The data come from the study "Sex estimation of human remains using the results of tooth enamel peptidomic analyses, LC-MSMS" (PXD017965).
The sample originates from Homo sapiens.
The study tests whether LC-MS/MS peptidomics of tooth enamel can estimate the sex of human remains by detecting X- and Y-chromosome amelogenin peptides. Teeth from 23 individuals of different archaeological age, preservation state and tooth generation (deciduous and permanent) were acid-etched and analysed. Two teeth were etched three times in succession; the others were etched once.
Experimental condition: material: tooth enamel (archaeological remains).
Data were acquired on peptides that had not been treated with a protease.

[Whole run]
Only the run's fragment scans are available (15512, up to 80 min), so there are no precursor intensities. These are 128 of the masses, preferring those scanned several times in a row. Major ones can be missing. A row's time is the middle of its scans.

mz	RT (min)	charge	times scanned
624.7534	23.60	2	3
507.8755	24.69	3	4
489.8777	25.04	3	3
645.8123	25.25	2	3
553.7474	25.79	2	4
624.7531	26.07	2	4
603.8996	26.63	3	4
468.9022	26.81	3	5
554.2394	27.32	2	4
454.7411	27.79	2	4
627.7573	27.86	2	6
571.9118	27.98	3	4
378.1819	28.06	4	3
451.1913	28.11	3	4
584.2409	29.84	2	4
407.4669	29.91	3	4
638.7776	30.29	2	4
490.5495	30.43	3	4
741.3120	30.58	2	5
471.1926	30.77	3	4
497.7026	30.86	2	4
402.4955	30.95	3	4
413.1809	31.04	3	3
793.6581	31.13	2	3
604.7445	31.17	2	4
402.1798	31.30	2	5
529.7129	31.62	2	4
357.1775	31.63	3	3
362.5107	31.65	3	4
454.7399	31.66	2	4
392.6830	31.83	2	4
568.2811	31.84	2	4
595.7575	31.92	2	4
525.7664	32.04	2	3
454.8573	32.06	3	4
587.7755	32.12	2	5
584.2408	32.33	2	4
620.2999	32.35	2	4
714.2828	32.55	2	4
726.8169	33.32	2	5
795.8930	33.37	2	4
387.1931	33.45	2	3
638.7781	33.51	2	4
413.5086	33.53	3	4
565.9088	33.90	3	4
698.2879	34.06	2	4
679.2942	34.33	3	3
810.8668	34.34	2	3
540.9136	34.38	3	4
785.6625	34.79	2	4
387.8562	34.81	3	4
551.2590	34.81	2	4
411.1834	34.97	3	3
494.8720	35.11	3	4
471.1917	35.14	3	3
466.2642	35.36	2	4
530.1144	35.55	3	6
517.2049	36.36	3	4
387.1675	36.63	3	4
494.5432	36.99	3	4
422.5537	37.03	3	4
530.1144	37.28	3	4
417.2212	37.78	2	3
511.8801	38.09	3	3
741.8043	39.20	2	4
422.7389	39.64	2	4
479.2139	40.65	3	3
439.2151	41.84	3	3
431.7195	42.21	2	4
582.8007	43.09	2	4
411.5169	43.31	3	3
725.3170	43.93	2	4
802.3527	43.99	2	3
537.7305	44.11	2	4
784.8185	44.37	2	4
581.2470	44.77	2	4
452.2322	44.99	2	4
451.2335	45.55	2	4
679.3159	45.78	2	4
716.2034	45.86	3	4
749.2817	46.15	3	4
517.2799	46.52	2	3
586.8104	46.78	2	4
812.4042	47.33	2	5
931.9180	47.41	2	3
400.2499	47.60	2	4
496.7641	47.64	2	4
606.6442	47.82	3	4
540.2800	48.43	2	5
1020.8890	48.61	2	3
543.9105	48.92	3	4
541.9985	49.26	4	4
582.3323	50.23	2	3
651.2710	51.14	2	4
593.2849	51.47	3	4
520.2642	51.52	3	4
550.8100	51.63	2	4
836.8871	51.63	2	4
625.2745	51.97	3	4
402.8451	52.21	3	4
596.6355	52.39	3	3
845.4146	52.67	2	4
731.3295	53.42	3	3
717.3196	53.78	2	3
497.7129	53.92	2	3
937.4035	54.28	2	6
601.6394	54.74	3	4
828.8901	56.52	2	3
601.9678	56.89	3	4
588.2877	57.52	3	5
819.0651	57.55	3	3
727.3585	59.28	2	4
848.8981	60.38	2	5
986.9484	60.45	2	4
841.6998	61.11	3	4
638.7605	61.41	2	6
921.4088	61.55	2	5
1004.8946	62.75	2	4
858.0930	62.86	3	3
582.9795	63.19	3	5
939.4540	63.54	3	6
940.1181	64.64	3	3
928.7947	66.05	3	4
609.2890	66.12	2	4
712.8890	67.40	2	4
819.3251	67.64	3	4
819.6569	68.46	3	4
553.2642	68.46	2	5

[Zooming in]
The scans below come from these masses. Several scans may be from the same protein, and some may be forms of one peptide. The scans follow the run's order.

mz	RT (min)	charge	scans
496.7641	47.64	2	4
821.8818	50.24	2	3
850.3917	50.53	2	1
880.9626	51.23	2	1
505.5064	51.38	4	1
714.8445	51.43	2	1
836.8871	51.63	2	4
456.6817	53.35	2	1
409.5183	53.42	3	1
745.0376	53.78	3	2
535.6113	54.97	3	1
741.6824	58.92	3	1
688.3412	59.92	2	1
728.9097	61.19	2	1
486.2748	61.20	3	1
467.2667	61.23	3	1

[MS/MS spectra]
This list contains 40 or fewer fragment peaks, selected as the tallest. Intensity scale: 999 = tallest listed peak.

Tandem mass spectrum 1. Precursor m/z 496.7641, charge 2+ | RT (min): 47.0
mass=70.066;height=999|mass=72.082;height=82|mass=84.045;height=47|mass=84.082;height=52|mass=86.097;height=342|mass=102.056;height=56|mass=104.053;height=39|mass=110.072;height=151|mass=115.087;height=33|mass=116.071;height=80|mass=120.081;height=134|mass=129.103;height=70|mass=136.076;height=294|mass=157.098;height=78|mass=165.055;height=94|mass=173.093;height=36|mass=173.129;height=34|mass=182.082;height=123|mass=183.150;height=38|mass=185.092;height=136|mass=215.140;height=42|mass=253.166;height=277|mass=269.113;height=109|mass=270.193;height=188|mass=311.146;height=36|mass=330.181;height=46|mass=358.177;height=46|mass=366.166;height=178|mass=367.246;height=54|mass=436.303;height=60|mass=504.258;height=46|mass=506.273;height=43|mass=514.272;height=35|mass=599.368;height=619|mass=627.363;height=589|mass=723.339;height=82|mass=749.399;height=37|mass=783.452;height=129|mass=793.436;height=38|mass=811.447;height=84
Peptide candidates:
  IRPPYPSY 99%
From: Amelogenin, X isoform (AMELX, Q99217)
Fragment assignments:
immonium P	70.066
immonium L/I	86.097
immonium Y	136.076
int PS-28	157.098
y1	182.082
int PS	185.092
b2-17	253.166
y2	269.113
b2	270.193
int PPY	358.177
y3	366.166
b3	367.246
a5	599.368
b5	627.363
y6	723.339
a7	783.452
b7-18	793.436
b7	811.447

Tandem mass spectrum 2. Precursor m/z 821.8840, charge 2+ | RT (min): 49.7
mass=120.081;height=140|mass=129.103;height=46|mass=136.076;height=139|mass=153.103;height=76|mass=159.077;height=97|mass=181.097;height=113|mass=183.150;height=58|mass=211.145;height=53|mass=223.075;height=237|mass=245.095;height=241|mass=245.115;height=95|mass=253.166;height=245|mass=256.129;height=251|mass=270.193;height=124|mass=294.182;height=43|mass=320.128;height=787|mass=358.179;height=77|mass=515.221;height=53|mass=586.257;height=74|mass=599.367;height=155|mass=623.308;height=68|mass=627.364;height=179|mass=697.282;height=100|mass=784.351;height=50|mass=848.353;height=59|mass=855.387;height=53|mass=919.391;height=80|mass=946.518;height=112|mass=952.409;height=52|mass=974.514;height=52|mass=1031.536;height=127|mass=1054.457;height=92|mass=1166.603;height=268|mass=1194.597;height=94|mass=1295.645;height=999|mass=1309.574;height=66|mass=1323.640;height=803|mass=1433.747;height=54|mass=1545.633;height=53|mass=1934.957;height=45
Peptide candidates:
  IRPPYPSYGYEPM(ox)G 99%
From: Amelogenin, X isoform (AMELX, Q99217)
Fragment assignments:
immonium Y	136.076
y2-64	159.077
y2	223.075
int PM(ox)	245.095
b2-17	253.166
y3-64	256.129
b2	270.193
y3	320.128
int PPY	358.179
a5	599.367
b5	627.364
int PSYGYE	697.282
a8	946.518
y9-64	952.409
b8	974.514
b9	1031.536
a10	1166.603
b10	1194.597
a11	1295.645
y12-64	1309.574
b11	1323.640

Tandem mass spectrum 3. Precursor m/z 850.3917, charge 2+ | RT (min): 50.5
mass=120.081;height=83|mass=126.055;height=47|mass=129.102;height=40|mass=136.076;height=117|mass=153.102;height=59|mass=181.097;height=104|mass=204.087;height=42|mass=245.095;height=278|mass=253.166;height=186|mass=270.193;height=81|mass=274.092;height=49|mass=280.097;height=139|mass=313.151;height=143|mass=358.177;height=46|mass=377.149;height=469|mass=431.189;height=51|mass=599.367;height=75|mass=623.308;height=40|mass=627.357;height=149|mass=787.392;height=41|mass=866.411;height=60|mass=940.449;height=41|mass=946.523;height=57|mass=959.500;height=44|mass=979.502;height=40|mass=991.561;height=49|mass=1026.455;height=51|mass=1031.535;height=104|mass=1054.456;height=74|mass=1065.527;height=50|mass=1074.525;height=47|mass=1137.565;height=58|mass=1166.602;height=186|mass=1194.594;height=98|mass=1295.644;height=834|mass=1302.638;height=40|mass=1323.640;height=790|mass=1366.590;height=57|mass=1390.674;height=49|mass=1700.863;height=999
Compared with scan 2, the neutral mass is about 57.02 Da heavier. Shared peaks include scan 2's b2, b5, b9, b10 and b11. Moved by the same mass: scan 2's y2 to 280.097 (y3 here), y3 to 377.149 (y4 here).
Peptide candidates:
  IRPPYPSYGYEPM(ox)GG 90%
From: Amelogenin, X isoform (AMELX, Q99217)
Fragment assignments:
immonium Y	136.076
b2-17	253.166
b2	270.193
y3	280.097
y4-64	313.151
int PPY	358.177
y4	377.149
a5	599.367
b5	627.357
b9	1031.535
a10	1166.602
b10	1194.594
a11	1295.644
b11	1323.640
y13-64	1366.590

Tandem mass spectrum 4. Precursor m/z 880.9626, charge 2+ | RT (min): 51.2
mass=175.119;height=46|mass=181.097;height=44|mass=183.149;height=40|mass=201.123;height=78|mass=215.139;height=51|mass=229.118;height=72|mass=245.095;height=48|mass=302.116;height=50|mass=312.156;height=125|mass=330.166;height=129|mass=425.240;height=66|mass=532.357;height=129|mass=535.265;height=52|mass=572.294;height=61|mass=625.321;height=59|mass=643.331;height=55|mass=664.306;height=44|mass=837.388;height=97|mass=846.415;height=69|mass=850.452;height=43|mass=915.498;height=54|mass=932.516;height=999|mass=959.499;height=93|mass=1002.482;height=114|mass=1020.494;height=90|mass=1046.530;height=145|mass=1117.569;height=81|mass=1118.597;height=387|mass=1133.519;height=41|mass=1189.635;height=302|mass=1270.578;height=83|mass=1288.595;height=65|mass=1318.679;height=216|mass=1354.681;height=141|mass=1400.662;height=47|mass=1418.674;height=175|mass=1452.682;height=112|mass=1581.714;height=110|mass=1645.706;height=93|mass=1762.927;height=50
Peptide candidates:
  DLTLEAWPSTDKTKR 99%
From: Amelogenin, X isoform (AMELX, Q99217)
Fragment assignments:
y1	175.119
a2	201.123
int LT	215.139
b2	229.118
b3-18	312.156
b3	330.166
b4-18	425.240
y4	532.357
b5	572.294
b6-18	625.321
b6	643.331
y8-17	915.498
y8	932.516
y9	1118.597
y10	1189.635
y11	1318.679

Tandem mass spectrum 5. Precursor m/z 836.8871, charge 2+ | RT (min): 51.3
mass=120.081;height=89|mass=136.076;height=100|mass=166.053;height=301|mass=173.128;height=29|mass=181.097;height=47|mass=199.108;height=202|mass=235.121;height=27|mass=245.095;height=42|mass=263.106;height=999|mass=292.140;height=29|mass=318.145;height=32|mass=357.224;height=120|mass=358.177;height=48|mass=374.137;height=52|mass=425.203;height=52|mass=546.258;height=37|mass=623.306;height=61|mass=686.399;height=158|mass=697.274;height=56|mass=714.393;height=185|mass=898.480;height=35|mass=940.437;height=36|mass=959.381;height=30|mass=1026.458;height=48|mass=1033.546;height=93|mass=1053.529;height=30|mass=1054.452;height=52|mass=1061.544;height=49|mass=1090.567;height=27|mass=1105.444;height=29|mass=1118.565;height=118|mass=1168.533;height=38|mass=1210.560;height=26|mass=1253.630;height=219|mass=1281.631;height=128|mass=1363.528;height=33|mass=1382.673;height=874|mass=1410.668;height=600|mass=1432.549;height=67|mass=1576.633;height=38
Peptide candidates:
  SIRPPYPSYGYEPM(ox) 99%
From: Amelogenin, X isoform (AMELX, Q99217)
Fragment assignments:
immonium Y	136.076
y1	166.053
a2	173.128
y2-64	199.108
y2-18	245.095
y2	263.106
b3	357.224
int PPY	358.177
y3-18	374.137
a6	686.399
b6	714.393
b8	898.480
y8	959.381
a9	1033.546
b9	1061.544
a10	1090.567
b10	1118.565
a11	1253.630
b11	1281.631
a12	1382.673
b12	1410.668

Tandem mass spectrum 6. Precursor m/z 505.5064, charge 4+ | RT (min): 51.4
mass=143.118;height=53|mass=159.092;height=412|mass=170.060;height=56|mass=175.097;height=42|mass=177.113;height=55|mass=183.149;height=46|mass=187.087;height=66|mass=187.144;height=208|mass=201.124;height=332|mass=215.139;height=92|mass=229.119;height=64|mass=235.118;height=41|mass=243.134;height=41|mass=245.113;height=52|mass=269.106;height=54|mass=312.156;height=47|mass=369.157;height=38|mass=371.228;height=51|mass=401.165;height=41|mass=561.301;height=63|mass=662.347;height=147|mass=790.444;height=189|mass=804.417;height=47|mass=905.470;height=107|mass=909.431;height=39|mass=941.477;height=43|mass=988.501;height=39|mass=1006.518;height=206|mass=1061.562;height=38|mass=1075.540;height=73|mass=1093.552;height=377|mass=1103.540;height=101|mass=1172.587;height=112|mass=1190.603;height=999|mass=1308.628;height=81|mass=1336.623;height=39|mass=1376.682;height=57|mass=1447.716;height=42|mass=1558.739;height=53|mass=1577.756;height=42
Against scan 4, this peptide measures about 258.09 Da heavier. The peaks in common include scan 4's b2. Shifted by that mass: scan 4's y4 to 790.444 (y6 here), y8 to 1190.603 (y10 here), y9 to 1376.682 (y11 here), y10 to 1447.716 (y12 here).
Peptide candidates:
  DLTLEAWPSTDKTKREE 99%
From: Amelogenin, X isoform (AMELX, Q99217)
Fragment assignments:
immonium W	159.092
int LT-28	187.144
a2	201.124
int LT	215.139
b2	229.119
int LE	243.134
b3-18	312.156
int PSTD	401.165
y4	561.301
y5	662.347
y6	790.444
y7	905.470
y8-18	988.501
y8	1006.518
y9-18	1075.540
y9	1093.552
y10-18	1172.587
y10	1190.603
y11	1376.682
y12	1447.716
y13-18	1558.739

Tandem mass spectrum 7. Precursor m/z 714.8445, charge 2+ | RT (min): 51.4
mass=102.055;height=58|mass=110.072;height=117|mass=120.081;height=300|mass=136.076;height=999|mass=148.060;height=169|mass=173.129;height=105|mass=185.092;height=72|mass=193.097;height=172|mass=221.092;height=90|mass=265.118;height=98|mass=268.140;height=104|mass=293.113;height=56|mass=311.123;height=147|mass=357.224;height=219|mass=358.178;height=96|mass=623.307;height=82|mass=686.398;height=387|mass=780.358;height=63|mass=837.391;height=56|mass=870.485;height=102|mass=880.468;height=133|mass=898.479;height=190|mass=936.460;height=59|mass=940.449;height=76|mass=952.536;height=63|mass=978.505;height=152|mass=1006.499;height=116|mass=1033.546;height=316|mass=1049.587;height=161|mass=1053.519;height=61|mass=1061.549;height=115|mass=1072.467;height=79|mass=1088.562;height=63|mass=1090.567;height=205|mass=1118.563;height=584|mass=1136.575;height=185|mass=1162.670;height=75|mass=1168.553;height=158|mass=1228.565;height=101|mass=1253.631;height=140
Compared with scan 5, this peptide measures about 244.09 Da lighter. Recurring here: scan 5's b3, b8, b9 and b10.
Peptide candidates:
  SIRPPYPSYGYE 99%
From: Amelogenin, X isoform (AMELX, Q99217)
Fragment assignments:
immonium E	102.055
immonium Y	136.076
y1	148.060
a2	173.129
int PS	185.092
int YG-28	193.097
int YG	221.092
y2-18	293.113
y2	311.123
b3	357.224
int PPY	358.178
a8	870.485
b8-18	880.468
b8	898.479
a9	1033.546
b9	1061.549
y9	1072.467
a10	1090.567
b10	1118.563
y10	1228.565

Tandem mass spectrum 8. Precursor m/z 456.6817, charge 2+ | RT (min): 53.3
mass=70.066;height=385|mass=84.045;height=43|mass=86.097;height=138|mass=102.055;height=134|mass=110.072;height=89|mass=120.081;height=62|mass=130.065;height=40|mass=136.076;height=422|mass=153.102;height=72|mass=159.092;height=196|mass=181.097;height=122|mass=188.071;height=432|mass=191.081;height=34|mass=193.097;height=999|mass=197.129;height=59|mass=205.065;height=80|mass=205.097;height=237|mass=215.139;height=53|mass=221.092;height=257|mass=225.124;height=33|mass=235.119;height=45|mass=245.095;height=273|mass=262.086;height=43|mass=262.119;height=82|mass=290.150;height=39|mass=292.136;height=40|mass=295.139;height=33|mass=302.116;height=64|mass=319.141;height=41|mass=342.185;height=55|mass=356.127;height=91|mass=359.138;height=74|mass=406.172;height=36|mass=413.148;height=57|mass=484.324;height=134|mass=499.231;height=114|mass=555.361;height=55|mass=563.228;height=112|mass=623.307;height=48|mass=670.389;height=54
Peptide candidates:
  GYEPM(ox)GGW 90%
From: Amelogenin, X isoform (AMELX, Q99217) (or a close relative)
Fragment assignments:
immonium P	70.066
immonium E-18	84.045
immonium E	102.055
immonium Y	136.076
immonium W	159.092
a2	193.097
int M(ox)G	205.065
y1	205.097
b2	221.092
int PM(ox)	245.095
int M(ox)GG	262.086
y2	262.119
int PM(ox)G	302.116
y3	319.141
int PM(ox)GG	359.138
y5-64	499.231
y5	563.228

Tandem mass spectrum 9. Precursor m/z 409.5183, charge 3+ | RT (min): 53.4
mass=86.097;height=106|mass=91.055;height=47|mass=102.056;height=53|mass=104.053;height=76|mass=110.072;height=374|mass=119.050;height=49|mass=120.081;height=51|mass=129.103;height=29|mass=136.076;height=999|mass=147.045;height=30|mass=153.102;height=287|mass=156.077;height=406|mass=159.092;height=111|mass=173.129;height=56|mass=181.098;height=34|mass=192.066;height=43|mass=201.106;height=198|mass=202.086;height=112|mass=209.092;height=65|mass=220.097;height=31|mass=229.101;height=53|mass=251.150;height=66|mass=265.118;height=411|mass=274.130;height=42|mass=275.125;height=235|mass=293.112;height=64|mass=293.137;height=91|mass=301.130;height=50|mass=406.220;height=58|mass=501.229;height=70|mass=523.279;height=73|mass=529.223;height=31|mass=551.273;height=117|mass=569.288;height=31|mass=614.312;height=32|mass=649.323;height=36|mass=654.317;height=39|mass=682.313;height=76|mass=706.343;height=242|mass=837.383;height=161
Peptide candidates:
  YEPMGGWLHH 99%
From: Amelogenin, X isoform (AMELX, Q99217) (or a close relative)
Fragment assignments:
immonium L/I	86.097
immonium E	102.056
immonium M	104.053
immonium H	110.072
immonium Y	136.076
y1	156.077
immonium W	159.092
int PM-28	201.106
int PM	229.101
int LH	251.150
a2	265.118
y2-18	275.125
b2	293.112
y2	293.137
int GGW	301.130
y3	406.220
int PMGGW	529.223
y5	649.323
y6	706.343
y7	837.383

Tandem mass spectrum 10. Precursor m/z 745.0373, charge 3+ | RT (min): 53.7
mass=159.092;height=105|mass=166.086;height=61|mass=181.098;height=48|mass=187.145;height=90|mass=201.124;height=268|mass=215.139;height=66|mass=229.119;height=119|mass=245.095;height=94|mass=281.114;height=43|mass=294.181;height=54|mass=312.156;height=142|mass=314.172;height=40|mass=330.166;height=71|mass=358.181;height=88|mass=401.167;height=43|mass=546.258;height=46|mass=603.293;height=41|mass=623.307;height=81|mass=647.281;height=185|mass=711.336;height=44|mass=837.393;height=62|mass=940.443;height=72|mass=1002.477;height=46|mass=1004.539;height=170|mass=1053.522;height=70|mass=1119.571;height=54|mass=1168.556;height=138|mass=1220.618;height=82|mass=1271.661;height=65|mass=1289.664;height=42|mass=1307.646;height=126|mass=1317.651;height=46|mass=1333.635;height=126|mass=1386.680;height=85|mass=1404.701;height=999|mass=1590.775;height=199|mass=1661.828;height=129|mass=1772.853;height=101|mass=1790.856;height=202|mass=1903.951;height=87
Compared with scan 6, the neutral mass is about 214.09 Da heavier. The peaks in common include scan 6's b2. Moved by the same mass: that scan's y6 to 1004.539 (y8 here), y7 to 1119.571 (y9 here), y8 to 1220.618 (y10 here), y9 to 1307.646 (y11 here), y10 to 1404.701 (y12 here).
Peptide candidates:
  DLTLEAWPSTDKTKREEVD 99%
From: Amelogenin, X isoform (AMELX, Q99217)
Fragment assignments:
immonium W	159.092
int LT-28	187.145
a2	201.124
int LT	215.139
b2	229.119
b3-18	312.156
int LEA	314.172
b3	330.166
int PSTD	401.167
y8	1004.539
y9	1119.571
y10	1220.618
y11	1307.646
y12-18	1386.680
y12	1404.701
y13	1590.775
y14	1661.828
y15-18	1772.853
y15	1790.856
y16	1903.951

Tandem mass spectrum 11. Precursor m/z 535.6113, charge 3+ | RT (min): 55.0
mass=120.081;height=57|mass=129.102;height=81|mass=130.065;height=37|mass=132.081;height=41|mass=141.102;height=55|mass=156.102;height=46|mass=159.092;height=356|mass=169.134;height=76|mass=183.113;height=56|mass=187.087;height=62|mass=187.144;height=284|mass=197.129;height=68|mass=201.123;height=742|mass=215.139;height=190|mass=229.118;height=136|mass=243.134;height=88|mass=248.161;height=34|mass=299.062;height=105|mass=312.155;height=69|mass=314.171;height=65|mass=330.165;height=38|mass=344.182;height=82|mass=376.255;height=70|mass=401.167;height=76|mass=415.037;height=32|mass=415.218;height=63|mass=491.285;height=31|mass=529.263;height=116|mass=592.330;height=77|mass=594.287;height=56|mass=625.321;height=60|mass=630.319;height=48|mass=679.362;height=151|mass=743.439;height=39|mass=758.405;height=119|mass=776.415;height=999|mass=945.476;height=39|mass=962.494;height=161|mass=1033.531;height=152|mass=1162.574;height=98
Compared with scan 4, the neutral mass is about 156.10 Da lighter. The peaks in common include scan 4's b2 and b3. Shifted by that mass: that scan's y4 to 376.255 (y3 here), y8 to 776.415 (y7 here), y9 to 962.494 (y8 here), y10 to 1033.531 (y9 here), y11 to 1162.574 (y10 here).
Peptide candidates:
  DLTLEAWPSTDKTK 99%
From: Amelogenin, X isoform (AMELX, Q99217)
Fragment assignments:
y1-18	129.102
immonium W	159.092
int LT-28	187.144
int LT-18	197.129
a2	201.123
int LT	215.139
b2	229.118
int LE	243.134
y2	248.161
b3-18	312.155
int LEA	314.171
b3	330.165
int TLE	344.182
y3	376.255
int PSTD	401.167
int TLEA	415.218
y4	491.285
int PSTDK	529.263
y5	592.330
b6-18	625.321
y6	679.362
y7-18	758.405
y7	776.415
y8-17	945.476
y8	962.494
y9	1033.531
y10	1162.574

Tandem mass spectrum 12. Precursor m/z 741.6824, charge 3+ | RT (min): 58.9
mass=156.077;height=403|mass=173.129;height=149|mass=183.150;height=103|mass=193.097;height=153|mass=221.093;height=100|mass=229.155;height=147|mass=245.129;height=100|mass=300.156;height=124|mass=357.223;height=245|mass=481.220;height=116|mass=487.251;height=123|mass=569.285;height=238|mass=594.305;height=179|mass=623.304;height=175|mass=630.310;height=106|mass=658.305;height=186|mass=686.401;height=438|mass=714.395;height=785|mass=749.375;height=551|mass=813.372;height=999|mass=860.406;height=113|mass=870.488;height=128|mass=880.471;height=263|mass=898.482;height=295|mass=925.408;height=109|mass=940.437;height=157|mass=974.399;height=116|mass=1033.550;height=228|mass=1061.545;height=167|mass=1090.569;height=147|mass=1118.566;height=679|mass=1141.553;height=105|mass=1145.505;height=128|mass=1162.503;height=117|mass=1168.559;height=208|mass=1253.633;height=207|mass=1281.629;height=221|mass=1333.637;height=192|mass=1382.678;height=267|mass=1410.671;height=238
Against scan 5, the neutral mass is about 550.27 Da heavier. Recurring here: that scan's b3, b6, b8, b9, b10, b11 and b12. Shifted by that mass: scan 5's y2 to 813.372 (y7 here).
Peptide candidates:
  SIRPPYPSYGYEPM(ox)GGWLH 99%
From: Amelogenin, X isoform (AMELX, Q99217)
Fragment assignments:
y1	156.077
a2	173.129
int YG-28	193.097
int YG	221.093
b3	357.223
y5	569.285
int PM(ox)GGWL	658.305
a6	686.401
b6	714.395
y7-64	749.375
y7	813.372
a8	870.488
b8-18	880.471
b8	898.482
a9	1033.550
b9	1061.545
a10	1090.569
b10	1118.566
y10	1162.503
a11	1253.633
b11	1281.629
a12	1382.678
b12	1410.671

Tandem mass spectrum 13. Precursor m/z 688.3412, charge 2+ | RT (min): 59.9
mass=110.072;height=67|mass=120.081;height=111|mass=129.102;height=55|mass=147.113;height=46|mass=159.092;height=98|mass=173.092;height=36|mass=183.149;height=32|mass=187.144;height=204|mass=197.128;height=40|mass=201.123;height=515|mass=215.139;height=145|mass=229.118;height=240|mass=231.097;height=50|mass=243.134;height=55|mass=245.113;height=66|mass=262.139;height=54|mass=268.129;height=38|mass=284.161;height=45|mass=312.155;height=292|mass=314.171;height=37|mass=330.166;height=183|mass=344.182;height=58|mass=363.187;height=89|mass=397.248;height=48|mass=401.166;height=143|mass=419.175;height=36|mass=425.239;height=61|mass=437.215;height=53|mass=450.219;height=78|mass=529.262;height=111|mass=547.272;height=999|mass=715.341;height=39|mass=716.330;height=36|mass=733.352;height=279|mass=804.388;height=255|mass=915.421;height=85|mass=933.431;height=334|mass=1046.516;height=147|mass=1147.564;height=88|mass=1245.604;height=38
Compared with scan 11, this peptide measures about 229.14 Da lighter. Shared peaks include that scan's b2 and b3. Moved by the same mass: that scan's y3 to 147.113 (y1 here), y4 to 262.139 (y2 here), y5 to 363.187 (y3 here), y6 to 450.219 (y4 here), y7 to 547.272 (y5 here).
Peptide candidates:
  DLTLEAWPSTDK 99%
From: Amelogenin, X isoform (AMELX, Q99217)
Fragment assignments:
y1-18	129.102
y1	147.113
immonium W	159.092
int LT-28	187.144
int LT-18	197.128
a2	201.123
int LT	215.139
b2	229.118
int LE	243.134
y2-17	245.113
y2	262.139
b3-18	312.155
int LEA	314.171
b3	330.166
int TLE	344.182
y3	363.187
int PSTD	401.166
b4-18	425.239
y4	450.219
y5-18	529.262
y5	547.272
y6-18	715.341
y6-17	716.330
y6	733.352
y7	804.388
y8-18	915.421
y8	933.431
y9	1046.516
y10	1147.564

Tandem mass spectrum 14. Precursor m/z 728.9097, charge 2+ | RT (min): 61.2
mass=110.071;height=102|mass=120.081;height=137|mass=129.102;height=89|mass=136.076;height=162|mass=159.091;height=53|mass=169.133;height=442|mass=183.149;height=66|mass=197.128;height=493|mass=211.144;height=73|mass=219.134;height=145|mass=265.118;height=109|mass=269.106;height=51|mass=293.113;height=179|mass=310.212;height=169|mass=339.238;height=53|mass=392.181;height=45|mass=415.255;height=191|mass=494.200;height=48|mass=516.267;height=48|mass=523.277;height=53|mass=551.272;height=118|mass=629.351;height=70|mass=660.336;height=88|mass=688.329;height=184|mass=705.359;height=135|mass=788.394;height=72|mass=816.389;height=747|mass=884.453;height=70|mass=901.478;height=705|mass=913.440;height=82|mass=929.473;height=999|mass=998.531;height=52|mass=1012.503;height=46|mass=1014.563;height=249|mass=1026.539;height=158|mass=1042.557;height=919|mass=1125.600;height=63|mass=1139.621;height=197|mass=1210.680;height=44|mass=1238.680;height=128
Peptide candidates:
  GGWLHHQIIPVLS 99%
From: Amelogenin, X isoform (AMELX, Q99217)
Fragment assignments:
immonium H	110.071
immonium W	159.091
int PV-28	169.133
int IP-28	183.149
int PV	197.128
int IP	211.144
y2	219.134
int IPV	310.212
y4	415.255
int LHHQ	516.267
a5	523.277
b5	551.272
a6	660.336
b6	688.329
a7	788.394
b7	816.389
a8	901.478
b8	929.473
a9	1014.563
b9	1042.557
a11	1210.680
b11	1238.680

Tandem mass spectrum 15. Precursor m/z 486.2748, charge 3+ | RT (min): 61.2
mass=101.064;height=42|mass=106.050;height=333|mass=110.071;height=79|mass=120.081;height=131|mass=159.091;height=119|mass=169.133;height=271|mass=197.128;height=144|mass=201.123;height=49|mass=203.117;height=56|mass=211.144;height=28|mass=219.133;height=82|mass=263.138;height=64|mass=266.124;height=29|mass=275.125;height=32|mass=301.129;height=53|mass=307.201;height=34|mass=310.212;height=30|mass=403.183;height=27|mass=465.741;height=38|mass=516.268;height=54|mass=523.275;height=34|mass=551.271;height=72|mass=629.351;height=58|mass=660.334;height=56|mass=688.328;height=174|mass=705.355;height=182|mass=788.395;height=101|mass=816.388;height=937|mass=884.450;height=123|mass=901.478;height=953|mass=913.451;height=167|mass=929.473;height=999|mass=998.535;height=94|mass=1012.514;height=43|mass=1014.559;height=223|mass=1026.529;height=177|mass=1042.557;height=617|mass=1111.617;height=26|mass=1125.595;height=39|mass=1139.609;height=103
The same neutral mass as scan 14, at another charge and at about the same time. The peaks in common include scan 14's b5, b6, b7, b8, b9 and y2.
Peptide candidates:
  GGWLHHQIIPVLS 99%
From: Amelogenin, X isoform (AMELX, Q99217)
Fragment assignments:
y1	106.050
immonium H	110.071
immonium W	159.091
int PV-28	169.133
int PV	197.128
y2-18	201.123
int IP	211.144
y2	219.133
int HQ	266.124
int HH	275.125
b3	301.129
int IPV	310.212
int HHQ	403.183
int LHHQ	516.268
a5	523.275
b5	551.271
a6	660.334
b6	688.328
a7	788.395
b7	816.388
a8	901.478
b8	929.473
a9	1014.559
b9	1042.557
a10	1111.617
b10	1139.609

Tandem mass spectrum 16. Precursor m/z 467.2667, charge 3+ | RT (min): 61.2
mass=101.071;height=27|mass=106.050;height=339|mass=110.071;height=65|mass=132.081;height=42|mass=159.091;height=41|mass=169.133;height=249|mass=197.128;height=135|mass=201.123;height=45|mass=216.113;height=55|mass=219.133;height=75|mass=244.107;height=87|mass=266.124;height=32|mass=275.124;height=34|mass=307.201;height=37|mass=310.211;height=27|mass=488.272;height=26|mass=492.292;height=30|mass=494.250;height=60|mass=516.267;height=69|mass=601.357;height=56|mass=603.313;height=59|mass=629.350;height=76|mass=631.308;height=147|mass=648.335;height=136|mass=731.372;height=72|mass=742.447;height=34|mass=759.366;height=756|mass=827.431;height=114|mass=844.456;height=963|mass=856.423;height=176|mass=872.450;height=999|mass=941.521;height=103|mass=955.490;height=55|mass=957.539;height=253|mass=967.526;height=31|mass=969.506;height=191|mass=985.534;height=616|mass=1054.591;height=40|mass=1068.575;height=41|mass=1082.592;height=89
Relative to scan 15, the neutral mass is about 57.02 Da lighter. Recurring here: that scan's y1 and y2. Moved by the same mass: scan 15's b3 to 244.107 (b2 here), b5 to 494.250 (b4 here), b6 to 631.308 (b5 here), b7 to 759.366 (b6 here), b8 to 872.450 (b7 here).
Peptide candidates:
  GWLHHQIIPVLS 99%
From: Amelogenin, X isoform (AMELX, Q99217)
Fragment assignments:
immonium Q	101.071
y1	106.050
immonium H	110.071
immonium W	159.091
int PV-28	169.133
int PV	197.128
y2-18	201.123
a2	216.113
y2	219.133
b2	244.107
int HQ	266.124
int HH	275.124
int IPV	310.211
int HQII	492.292
b4	494.250
int LHHQ	516.267
a5	603.313
b5	631.308
a6	731.372
b6	759.366
a7	844.456
b7	872.450
a8	957.539
b8-18	967.526
b8	985.534
a9	1054.591
b9	1082.592

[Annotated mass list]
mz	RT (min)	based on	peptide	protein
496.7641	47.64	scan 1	IRPPYPSY	AMELX
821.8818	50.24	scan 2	IRPPYPSYGYEPM(ox)G	AMELX
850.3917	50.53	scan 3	IRPPYPSYGYEPM(ox)GG	AMELX
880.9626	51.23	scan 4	DLTLEAWPSTDKTKR	AMELX
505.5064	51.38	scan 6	DLTLEAWPSTDKTKREE	AMELX
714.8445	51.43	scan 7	SIRPPYPSYGYE	AMELX
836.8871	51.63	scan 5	SIRPPYPSYGYEPM(ox)	AMELX
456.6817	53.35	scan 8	GYEPM(ox)GGW	AMELX (or a close relative)
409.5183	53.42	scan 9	YEPMGGWLHH	AMELX (or a close relative)
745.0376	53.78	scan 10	DLTLEAWPSTDKTKREEVD	AMELX
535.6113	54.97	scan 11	DLTLEAWPSTDKTK	AMELX
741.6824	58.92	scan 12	SIRPPYPSYGYEPM(ox)GGWLH	AMELX
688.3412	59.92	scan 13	DLTLEAWPSTDK	AMELX
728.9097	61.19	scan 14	GGWLHHQIIPVLS	AMELX
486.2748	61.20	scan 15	GGWLHHQIIPVLS	AMELX
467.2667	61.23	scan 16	GWLHHQIIPVLS	AMELX

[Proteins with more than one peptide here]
- Scans 1, 2, 3, 4, 5, 6, 7, 8, 9, 10, 11, 12, 13, 14, 15 and 16: 15 peptides of Amelogenin, X isoform (AMELX, Q99217). These scans cover residues 44-70 and 173-191 of its 191 residues. 2 of the peptides could also come from a close relative.